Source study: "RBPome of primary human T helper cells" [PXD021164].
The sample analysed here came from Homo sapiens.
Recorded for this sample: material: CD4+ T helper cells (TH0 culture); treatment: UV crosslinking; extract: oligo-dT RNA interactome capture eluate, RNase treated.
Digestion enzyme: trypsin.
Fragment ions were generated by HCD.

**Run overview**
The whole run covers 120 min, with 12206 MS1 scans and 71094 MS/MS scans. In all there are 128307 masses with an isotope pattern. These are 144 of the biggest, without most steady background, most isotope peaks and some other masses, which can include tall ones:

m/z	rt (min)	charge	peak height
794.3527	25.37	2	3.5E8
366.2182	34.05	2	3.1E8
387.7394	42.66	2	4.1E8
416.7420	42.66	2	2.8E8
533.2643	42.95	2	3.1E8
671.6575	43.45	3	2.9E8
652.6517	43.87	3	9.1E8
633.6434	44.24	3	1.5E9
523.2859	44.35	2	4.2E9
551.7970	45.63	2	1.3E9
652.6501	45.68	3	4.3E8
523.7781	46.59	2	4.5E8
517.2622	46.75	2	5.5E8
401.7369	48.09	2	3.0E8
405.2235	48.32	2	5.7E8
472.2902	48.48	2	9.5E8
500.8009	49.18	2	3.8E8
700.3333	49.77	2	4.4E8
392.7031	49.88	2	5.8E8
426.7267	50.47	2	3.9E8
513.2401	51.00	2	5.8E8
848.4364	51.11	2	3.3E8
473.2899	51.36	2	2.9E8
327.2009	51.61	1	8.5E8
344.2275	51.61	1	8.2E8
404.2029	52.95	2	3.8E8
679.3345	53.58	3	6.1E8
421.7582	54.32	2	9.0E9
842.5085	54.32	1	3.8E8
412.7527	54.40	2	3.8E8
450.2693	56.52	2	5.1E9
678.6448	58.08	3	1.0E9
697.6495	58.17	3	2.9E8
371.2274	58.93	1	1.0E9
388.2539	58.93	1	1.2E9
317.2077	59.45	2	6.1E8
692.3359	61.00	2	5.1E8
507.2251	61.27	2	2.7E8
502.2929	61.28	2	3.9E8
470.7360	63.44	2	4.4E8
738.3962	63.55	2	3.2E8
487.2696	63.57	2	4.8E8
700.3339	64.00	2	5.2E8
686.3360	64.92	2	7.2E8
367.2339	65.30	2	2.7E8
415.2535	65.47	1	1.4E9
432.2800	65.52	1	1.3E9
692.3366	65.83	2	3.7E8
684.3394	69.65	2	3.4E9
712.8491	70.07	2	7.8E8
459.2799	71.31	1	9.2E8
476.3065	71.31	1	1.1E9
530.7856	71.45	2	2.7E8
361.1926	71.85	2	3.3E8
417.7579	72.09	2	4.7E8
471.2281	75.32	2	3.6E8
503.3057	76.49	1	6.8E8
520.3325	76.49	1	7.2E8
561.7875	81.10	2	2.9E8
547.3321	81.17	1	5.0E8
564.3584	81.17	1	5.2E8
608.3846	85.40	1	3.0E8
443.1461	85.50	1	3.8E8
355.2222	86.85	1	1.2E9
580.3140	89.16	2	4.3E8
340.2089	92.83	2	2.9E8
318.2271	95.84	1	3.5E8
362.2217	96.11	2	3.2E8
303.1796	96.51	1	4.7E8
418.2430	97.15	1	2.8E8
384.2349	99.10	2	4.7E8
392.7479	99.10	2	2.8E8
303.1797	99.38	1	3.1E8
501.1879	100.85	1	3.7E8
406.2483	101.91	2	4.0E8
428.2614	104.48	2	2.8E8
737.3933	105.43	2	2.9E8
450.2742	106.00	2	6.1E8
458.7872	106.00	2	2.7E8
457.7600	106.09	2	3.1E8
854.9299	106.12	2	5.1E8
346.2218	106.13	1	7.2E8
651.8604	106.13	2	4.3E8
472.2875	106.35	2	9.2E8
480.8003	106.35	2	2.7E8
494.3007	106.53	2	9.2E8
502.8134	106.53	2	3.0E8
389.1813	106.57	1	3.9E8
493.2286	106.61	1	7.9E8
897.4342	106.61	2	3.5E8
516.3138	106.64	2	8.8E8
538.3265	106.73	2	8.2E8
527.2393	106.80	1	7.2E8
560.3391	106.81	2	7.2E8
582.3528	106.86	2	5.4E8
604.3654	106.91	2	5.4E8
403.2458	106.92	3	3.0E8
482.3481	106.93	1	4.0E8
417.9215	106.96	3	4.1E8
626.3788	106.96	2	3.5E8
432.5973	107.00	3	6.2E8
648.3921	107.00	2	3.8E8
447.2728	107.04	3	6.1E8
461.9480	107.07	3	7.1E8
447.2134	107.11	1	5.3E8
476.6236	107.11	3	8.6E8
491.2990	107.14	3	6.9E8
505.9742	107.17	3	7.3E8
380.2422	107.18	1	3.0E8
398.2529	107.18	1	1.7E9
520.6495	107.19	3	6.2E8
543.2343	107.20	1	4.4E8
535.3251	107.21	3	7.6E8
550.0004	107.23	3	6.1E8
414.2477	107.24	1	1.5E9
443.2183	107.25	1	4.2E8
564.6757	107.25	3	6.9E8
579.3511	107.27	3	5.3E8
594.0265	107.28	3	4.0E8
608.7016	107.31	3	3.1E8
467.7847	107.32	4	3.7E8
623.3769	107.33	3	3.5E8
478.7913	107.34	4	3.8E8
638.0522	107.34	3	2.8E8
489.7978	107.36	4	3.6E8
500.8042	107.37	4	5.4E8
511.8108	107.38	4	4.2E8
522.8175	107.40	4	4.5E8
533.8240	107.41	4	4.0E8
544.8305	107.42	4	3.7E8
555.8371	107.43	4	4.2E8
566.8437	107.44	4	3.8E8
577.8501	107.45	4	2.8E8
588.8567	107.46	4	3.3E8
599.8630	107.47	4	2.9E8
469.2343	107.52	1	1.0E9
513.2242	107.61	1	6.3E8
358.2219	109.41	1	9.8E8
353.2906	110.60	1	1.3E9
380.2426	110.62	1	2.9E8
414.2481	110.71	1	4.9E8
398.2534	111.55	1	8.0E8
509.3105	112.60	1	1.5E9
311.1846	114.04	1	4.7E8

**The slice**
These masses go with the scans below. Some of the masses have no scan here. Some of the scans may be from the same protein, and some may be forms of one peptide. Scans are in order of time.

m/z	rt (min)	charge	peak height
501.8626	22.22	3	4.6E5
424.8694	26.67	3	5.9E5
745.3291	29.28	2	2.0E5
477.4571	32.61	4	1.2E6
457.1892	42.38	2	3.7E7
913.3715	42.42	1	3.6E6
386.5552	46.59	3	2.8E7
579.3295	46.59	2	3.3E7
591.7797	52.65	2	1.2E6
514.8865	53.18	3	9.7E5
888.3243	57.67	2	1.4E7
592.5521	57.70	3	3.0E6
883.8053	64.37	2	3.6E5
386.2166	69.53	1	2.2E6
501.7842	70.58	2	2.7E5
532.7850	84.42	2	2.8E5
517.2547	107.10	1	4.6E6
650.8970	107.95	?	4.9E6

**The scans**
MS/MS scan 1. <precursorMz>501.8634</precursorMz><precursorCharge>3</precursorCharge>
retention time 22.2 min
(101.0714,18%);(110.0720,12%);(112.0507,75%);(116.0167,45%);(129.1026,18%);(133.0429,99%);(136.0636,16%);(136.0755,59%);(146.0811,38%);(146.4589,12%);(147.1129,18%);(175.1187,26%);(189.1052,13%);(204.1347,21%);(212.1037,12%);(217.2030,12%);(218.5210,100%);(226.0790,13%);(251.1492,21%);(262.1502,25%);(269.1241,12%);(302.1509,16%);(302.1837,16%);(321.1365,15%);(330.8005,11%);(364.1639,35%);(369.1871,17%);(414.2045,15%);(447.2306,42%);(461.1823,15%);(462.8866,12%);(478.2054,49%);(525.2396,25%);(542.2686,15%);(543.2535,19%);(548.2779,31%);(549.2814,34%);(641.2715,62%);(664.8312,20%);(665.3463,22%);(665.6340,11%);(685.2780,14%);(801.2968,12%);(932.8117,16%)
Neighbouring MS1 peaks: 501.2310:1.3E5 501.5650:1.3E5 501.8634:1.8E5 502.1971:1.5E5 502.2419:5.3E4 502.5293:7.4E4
Putative peptide: EREQC[Carbamidomethyl]C[Carbamidomethyl]YNC[Carbamidomethyl]GK, 99%
Labelled peaks:
133.0429 imm(C(cam))
641.2715 y5
136.0755 imm(Y)
478.2054 y4
364.1639 y3
525.2396 b4-H2O
204.1347 y2
543.2535 b4
147.1129 y1
129.1026 y1-H2O
101.0714 imm(Q)
321.1365 y5²⁺
461.1823 y4-NH3
685.2780 b5-H2O
801.2968 y6
269.1241 b2-NH3

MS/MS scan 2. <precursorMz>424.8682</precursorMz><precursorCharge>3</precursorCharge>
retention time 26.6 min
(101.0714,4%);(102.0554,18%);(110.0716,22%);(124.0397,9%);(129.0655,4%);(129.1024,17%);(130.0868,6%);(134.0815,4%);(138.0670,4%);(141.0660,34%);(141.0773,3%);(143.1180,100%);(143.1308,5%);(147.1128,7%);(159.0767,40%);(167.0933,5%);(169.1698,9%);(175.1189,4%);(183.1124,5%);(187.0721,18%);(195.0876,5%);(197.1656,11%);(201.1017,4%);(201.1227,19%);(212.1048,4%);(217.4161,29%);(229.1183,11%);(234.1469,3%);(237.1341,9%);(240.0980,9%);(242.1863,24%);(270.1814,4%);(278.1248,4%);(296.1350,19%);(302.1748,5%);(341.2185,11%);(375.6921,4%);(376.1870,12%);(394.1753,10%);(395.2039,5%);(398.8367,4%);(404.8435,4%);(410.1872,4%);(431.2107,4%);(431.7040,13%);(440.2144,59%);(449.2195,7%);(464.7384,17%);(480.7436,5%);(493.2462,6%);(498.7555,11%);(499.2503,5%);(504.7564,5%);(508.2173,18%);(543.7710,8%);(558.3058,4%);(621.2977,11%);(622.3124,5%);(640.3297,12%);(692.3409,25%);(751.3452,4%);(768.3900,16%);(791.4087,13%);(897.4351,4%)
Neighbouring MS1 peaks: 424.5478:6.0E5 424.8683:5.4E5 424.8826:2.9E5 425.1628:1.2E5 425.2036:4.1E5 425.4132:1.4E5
Putative peptide: GETGHVAINC[Carbamidomethyl]SK, 90%
Labelled peaks:
440.2144 b9²⁺
159.0767 a2
692.3409 y6
110.0716 imm(H)
296.1350 internal-TGH
508.2173 y4
187.0721 b2
102.0554 imm(E)
464.7384 y8²⁺
129.1024 y1-H2O
791.4087 y7
431.7040 b9-NH3²⁺
621.2977 y5
394.1753 y3
543.7710 y10²⁺
147.1128 y1
493.2462 y9²⁺
130.0868 y1-NH3
395.2039 internal-TGHV
431.2107 b9-H2O²⁺
278.1248 internal-TGH-H2O
234.1469 y2

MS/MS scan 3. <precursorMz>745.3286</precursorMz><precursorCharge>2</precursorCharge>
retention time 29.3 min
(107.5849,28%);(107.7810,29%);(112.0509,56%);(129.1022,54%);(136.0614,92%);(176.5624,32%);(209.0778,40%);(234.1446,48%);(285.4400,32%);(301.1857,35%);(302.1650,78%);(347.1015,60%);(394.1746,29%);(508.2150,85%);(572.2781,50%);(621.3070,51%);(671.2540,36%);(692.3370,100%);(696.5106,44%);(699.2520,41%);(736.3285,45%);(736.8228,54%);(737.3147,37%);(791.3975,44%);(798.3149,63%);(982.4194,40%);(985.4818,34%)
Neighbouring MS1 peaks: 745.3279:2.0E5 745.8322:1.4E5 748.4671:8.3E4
Against scan 2, the neutral mass is about 217.06 Da heavier. Recurring here: scan 2's y2, y3, y4, y5, y6 and y7.
Putative peptide: C[Carbamidomethyl]GETGH[Carbamidomethyl]VAINC[Carbamidomethyl]SK, 70%
Labelled peaks:
692.3370 y6
508.2150 y4
798.3149 b7
347.1015 b3
129.1022 y1-H2O
736.8228 prec-NH3²⁺
621.3070 y5
572.2781 y10²⁺
234.1446 y2
736.3285 prec-H2O²⁺
791.3975 y7
699.2520 b6
671.2540 a6
985.4818 y8
394.1746 y3

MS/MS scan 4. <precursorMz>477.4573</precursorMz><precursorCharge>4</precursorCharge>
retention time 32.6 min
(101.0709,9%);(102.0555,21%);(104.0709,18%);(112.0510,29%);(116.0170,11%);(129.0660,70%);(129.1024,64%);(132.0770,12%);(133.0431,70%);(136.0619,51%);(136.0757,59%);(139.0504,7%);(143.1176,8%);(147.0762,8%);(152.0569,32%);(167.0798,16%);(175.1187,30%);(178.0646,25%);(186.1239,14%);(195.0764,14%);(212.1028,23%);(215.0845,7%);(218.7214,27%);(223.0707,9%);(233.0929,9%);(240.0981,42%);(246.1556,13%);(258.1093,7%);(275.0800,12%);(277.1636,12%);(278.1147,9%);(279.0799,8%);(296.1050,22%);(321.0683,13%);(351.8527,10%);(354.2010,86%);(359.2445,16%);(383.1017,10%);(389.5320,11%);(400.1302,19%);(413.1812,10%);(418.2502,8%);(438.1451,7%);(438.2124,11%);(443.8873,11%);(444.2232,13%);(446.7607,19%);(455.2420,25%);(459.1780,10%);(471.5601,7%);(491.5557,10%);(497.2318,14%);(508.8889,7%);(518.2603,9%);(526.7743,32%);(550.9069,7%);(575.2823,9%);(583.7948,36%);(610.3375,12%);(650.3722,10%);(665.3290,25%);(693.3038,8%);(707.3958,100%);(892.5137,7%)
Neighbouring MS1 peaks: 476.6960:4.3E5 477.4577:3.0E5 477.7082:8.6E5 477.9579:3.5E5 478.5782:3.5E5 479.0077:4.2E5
Putative peptide: EQC[Carbamidomethyl]C[Carbamidomethyl]YNC[Carbamidomethyl]GKPGH[Carbamidomethyl]LAR, 90%
Labelled peaks:
707.3958 y6
354.2010 y6²⁺
133.0431 imm(C(cam))
136.0757 imm(Y)
240.0981 b2-H2O
583.7948 y10²⁺
526.7743 y9²⁺
175.1187 y1
665.3290 y11²⁺
102.0555 a1
400.1302 b3-H2O
446.7607 y8²⁺
359.2445 y3
497.2318 y12³⁺
186.1239 internal-GK
444.2232 y11³⁺ 13C
321.0683 internal-C[Carbamidomethyl]C[Carbamidomethyl]
246.1556 y2
610.3375 y5
277.1636 y4²⁺
275.0800 internal-NC[Carbamidomethyl]
389.5320 y10³⁺
443.8873 y11³⁺
413.1812 y13⁴⁺
278.1147 internal-YN
518.2603 y9-NH3²⁺
575.2823 y10-NH3²⁺
101.0709 imm(Q)
418.2502 y7²⁺
892.5137 y8
438.1451 internal-C[Carbamidomethyl]YN
258.1093 b2

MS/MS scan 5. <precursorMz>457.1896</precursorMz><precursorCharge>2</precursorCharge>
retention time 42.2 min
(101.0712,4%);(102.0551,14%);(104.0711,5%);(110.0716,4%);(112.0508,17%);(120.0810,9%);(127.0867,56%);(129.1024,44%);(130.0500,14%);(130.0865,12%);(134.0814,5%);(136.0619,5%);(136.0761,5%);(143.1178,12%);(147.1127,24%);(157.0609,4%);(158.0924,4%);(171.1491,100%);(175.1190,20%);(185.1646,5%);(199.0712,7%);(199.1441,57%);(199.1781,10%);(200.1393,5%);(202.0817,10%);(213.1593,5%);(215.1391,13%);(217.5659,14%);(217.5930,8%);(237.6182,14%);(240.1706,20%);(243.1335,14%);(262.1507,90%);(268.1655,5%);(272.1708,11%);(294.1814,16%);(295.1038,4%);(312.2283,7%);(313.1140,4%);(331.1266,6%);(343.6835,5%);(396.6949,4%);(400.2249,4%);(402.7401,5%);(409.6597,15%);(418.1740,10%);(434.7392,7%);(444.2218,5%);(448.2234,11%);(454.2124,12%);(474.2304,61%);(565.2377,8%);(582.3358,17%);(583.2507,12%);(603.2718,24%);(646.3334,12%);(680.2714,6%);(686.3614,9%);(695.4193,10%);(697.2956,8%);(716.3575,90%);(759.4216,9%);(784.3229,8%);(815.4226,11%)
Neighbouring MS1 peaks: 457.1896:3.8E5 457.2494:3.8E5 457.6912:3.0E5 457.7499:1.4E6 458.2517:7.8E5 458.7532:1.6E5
Putative peptide: [Acetyl]-SSNEC[Carbamidomethyl]FK, 99%
Labelled peaks:
129.1024 y1-H2O
147.1127 y1
294.1814 y2
130.0500 b1
102.0551 a1
583.2507 y4
454.2124 y3
130.0865 y1-NH3
120.0810 imm(F)
565.2377 y4-H2O
784.3229 y6
697.2956 y5
199.0712 b2-H2O
680.2714 y5-NH3
331.1266 b3
313.1140 b3-H2O

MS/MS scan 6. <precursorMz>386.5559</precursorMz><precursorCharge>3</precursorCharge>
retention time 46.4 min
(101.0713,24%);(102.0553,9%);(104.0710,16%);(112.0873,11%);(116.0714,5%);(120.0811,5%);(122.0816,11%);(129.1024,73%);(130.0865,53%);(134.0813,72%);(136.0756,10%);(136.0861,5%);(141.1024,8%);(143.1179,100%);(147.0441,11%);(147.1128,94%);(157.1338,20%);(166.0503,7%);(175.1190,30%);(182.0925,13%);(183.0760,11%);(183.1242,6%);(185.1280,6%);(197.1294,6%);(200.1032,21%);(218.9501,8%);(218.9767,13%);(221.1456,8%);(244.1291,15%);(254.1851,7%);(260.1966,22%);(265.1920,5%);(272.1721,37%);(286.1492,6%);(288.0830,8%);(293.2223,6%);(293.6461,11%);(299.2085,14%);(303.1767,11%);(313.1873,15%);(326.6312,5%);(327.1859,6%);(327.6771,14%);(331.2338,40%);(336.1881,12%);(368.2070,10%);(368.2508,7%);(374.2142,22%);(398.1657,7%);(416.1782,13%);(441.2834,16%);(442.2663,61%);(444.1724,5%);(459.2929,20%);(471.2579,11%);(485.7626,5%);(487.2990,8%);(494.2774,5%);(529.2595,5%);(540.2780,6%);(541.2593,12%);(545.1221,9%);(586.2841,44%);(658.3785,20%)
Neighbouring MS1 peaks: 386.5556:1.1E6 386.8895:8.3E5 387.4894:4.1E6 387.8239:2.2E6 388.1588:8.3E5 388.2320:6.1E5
Putative peptide: SLEAQGLQLAK, 95%
Labelled peaks:
147.1128 y1
129.1024 y1-H2O
442.2663 y4-NH3
130.0865 y1-NH3
586.2841 b6
331.2338 y3
101.0713 imm(Q)
459.2929 y4
441.2834 y4-H2O
313.1873 internal-QLA
102.0553 imm(E)
529.2595 b5

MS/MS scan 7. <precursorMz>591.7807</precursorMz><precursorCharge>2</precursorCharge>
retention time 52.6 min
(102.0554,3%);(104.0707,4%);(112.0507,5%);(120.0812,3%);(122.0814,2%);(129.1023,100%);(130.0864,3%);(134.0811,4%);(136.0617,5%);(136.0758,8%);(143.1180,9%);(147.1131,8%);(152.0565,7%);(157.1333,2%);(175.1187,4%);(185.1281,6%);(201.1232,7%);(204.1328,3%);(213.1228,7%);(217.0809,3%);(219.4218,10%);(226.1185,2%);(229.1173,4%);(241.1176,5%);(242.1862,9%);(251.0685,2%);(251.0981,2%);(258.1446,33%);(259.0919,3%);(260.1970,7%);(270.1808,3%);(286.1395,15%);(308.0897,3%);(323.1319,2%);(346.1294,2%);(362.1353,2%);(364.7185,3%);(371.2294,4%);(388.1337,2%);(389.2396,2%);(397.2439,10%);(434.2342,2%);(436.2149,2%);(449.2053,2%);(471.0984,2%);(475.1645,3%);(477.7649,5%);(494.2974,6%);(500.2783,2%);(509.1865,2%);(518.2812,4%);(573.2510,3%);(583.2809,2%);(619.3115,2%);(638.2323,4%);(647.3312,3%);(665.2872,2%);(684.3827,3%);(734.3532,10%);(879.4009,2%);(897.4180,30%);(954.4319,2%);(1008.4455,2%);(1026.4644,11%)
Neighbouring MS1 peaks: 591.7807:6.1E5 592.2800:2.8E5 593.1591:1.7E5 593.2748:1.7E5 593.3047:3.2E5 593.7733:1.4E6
Putative peptide: [Carbamidomethyl]-VEYSEEELK, 85%
Labelled peaks:
129.1023 a1
258.1446 a2
897.4180 y7
286.1395 b2
1026.4644 y8
734.3532 y6
242.1862 y2-H2O
136.0758 imm(Y)
147.1131 y1
260.1970 y2
371.2294 y3-H2O
518.2812 y4
130.0864 y1-NH3
475.1645 internal-SEEE
647.3312 y5
259.0919 internal-EE
217.0809 internal-SE
102.0554 imm(E)
879.4009 y7-H2O
665.2872 b5
389.2396 y3
1008.4455 y8-H2O
500.2783 y4-H2O
509.1865 internal-EYSE
388.1337 internal-EEE
449.2053 b3

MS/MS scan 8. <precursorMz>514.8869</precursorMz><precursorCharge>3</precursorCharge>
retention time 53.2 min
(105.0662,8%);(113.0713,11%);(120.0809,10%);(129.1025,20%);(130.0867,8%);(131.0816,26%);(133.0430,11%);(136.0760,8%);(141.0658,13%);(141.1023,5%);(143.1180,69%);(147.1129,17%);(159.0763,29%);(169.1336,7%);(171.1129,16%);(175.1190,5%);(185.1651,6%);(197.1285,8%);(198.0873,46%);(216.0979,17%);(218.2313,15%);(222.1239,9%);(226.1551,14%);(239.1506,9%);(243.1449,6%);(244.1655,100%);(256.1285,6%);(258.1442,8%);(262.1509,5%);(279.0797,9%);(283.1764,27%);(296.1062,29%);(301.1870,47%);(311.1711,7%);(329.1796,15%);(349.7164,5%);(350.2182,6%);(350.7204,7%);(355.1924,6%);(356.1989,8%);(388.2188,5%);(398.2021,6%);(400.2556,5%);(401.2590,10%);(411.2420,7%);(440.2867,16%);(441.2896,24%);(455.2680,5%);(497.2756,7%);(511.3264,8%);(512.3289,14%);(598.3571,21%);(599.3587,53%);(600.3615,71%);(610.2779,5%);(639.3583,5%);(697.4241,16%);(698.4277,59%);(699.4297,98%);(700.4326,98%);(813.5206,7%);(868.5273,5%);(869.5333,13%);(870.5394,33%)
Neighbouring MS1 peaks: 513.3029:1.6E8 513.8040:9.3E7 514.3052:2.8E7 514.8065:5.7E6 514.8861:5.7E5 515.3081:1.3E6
Putative peptide: C[Carbamidomethyl]YSC[Carbamidomethyl]GEFGH[Carbamidomethyl]IQK, 35%
Labelled peaks:
296.1062 a2
129.1025 y1-H2O
147.1129 y1
133.0430 a1
120.0809 imm(F)
130.0867 y1-NH3
258.1442 y2-NH3
136.0760 imm(Y)
639.3583 y5
610.2779 y10²⁺

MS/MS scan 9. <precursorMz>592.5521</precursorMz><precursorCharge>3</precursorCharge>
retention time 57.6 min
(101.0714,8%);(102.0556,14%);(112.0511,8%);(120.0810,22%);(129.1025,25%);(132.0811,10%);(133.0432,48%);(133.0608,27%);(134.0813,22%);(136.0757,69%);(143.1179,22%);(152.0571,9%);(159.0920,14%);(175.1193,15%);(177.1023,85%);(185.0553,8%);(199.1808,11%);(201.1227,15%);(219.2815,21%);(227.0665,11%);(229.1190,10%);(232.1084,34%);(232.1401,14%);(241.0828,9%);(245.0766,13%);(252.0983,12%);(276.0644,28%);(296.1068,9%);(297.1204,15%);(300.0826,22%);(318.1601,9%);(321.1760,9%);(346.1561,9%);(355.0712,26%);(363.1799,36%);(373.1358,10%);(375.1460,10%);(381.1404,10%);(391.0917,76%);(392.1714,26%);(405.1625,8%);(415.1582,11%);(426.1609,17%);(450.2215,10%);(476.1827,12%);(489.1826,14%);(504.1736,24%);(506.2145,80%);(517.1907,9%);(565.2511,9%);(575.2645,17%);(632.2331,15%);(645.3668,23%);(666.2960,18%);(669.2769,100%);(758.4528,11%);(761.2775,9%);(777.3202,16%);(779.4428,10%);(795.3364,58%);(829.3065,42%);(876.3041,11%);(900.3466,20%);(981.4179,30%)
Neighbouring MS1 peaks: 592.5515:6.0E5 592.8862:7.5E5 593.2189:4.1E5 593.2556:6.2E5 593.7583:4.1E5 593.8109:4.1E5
Putative peptide: DC[Carbamidomethyl]DLQEDAC[Carbamidomethyl]YNC[Carbamidomethyl]GR, 99%
Labelled peaks:
669.2769 y5
506.2145 y4
391.0917 b3
136.0757 imm(Y)
133.0432 imm(C(cam))
829.3065 y6
276.0644 b2
392.1714 y3
504.1736 b4
900.3466 y7
175.1193 y1
632.2331 b5
489.1826 y4-NH3
232.1401 y2
102.0556 imm(E)
476.1827 a4
876.3041 b7
415.1582 y6²⁺
373.1358 internal-QED
375.1460 y3-NH3
761.2775 b6
101.0714 imm(Q)

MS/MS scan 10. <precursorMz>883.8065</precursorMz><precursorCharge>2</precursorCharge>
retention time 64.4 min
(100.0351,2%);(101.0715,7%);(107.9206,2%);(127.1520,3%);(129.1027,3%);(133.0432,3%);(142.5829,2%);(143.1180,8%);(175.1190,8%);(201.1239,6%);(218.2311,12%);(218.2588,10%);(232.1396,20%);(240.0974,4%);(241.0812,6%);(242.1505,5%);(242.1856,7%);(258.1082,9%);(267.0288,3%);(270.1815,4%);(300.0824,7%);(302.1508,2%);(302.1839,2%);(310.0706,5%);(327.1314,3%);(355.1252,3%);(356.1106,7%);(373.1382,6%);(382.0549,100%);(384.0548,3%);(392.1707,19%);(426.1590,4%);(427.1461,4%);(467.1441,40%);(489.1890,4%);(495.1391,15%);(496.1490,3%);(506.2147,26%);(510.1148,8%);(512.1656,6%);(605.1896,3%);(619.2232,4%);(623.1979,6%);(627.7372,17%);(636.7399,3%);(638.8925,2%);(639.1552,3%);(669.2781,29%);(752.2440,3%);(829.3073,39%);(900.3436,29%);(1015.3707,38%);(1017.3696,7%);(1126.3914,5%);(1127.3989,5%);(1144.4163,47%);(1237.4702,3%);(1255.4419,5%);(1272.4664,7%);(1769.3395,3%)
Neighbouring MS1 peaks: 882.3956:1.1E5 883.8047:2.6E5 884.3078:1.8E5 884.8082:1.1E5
Relative to scan 9, this peptide measures about 9.04 Da lighter. Recurring here: scan 9's y1, y2, y3, y4, y5, y6 and y7. Moved by the same mass: scan 9's b2 to 267.0288, b3 to 382.0549, b4 to 495.1391, b5 to 623.1979, b6 to 752.2440.
Putative peptide: DC[Trioxidation]DLQEDAC[Carbamidomethyl]YNC[Carbamidomethyl]GR, 90%
Labelled peaks:
382.0549 b3
1144.4163 y9
467.1441 a4
829.3073 y6
1015.3707 y8
900.3436 y7
669.2781 y5
506.2147 y4
232.1396 y2
392.1707 y3
627.7372 y10-H2O²⁺
495.1391 b4
258.1082 internal-QE
175.1190 y1
1272.4664 y10
101.0715 imm(Q)
623.1979 b5
373.1382 internal-QED
1255.4419 y10-NH3
242.1505 internal-LQ
489.1890 y4-NH3
240.0974 internal-QE-H2O
752.2440 b6
267.0288 b2
355.1252 internal-QED-H2O
605.1896 b5-H2O
133.0432 imm(C(cam))
636.7399 y10²⁺

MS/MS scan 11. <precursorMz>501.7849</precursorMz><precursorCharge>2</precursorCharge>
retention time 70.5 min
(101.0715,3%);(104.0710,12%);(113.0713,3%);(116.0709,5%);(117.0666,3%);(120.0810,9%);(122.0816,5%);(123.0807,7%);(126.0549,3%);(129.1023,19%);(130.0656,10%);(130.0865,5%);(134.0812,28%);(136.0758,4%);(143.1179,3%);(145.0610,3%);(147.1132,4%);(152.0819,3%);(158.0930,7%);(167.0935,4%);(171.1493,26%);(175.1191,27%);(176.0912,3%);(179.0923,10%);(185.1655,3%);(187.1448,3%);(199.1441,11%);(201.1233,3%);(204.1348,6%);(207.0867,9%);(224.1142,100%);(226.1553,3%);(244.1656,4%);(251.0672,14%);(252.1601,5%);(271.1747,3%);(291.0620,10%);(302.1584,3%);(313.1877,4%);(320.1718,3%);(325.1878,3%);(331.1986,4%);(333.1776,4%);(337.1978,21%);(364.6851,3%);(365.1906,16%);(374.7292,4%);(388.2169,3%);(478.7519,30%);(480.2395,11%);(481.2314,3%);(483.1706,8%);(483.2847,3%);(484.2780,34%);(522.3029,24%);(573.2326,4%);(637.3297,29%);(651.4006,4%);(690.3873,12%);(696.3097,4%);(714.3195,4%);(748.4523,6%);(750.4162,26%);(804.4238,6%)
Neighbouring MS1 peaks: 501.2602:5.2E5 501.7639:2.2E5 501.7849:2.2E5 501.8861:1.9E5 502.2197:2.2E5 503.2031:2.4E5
Putative peptide: VVNPLFE[Carbamidomethyl]K, 40%
Labelled peaks:
171.1493 a2
129.1023 y1-H2O
690.3873 y5
480.2395 y3
199.1441 b2
120.0810 imm(F)
804.4238 y6
130.0865 y1-NH3
147.1132 y1
313.1877 b3
333.1776 y2

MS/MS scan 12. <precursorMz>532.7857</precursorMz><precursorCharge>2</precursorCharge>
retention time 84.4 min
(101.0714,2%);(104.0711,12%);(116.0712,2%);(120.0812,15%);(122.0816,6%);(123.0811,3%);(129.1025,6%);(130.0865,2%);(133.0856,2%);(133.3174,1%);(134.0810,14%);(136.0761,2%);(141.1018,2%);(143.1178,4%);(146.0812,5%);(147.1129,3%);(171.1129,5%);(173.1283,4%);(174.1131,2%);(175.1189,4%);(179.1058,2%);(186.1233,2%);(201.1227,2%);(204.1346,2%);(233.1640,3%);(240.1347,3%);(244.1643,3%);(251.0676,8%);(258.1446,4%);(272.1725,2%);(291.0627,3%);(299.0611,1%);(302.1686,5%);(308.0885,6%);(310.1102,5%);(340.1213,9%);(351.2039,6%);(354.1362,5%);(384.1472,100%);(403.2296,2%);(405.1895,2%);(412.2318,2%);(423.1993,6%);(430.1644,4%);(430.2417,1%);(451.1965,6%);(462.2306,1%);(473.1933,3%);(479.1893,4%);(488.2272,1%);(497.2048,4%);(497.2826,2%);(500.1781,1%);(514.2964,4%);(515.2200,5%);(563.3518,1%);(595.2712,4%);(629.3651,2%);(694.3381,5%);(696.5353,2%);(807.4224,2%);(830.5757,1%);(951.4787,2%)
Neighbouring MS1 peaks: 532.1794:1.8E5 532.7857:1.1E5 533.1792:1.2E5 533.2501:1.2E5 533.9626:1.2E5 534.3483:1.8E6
Putative peptide: unidentified

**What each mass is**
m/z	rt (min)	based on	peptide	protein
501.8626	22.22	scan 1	EREQC[Carbamidomethyl]C[Carbamidomethyl]YNC[Carbamidomethyl]GK	CNBP
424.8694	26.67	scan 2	GETGHVAINC[Carbamidomethyl]SK	CNBP
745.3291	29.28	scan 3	C[Carbamidomethyl]GETGH[Carbamidomethyl]VAINC[Carbamidomethyl]SK (uncertain)	CNBP, if the peptide is right
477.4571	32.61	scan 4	EQC[Carbamidomethyl]C[Carbamidomethyl]YNC[Carbamidomethyl]GKPGH[Carbamidomethyl]LAR	CNBP
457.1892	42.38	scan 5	[Acetyl]-SSNEC[Carbamidomethyl]FK	CNBP
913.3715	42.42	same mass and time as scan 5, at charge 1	[Acetyl]-SSNEC[Carbamidomethyl]FK	CNBP
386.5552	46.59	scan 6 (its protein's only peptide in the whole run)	SLEAQGLQLAK	PLEKHD1 (rests on one peptide)
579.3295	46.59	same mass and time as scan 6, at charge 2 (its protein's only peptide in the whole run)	SLEAQGLQLAK	PLEKHD1 (rests on one peptide)
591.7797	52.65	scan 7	[Carbamidomethyl]-VEYSEEELK	XRCC6
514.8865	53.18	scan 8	C[Carbamidomethyl]YSC[Carbamidomethyl]GEFGH[Carbamidomethyl]IQK (only a guess)	CNBP, if the peptide is right
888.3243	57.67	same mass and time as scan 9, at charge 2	DC[Carbamidomethyl]DLQEDAC[Carbamidomethyl]YNC[Carbamidomethyl]GR	CNBP
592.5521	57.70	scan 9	DC[Carbamidomethyl]DLQEDAC[Carbamidomethyl]YNC[Carbamidomethyl]GR	CNBP
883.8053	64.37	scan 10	DC[Trioxidation]DLQEDAC[Carbamidomethyl]YNC[Carbamidomethyl]GR	CNBP
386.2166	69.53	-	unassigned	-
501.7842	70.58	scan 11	VVNPLFE[Carbamidomethyl]K (only a guess)	RPL7A, if the peptide is right
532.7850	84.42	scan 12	unassigned	-
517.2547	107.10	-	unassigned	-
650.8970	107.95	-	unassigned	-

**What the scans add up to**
- Scans 1, 2, 4, 5, 9 and 10: 5 peptides of CCHC-type zinc finger nucleic acid binding protein (CNBP, P62633). These scans cover residues 2-8, 66-79, 93-109 and 141-152 of its 177 residues. Scans 3 and 8 may belong here too.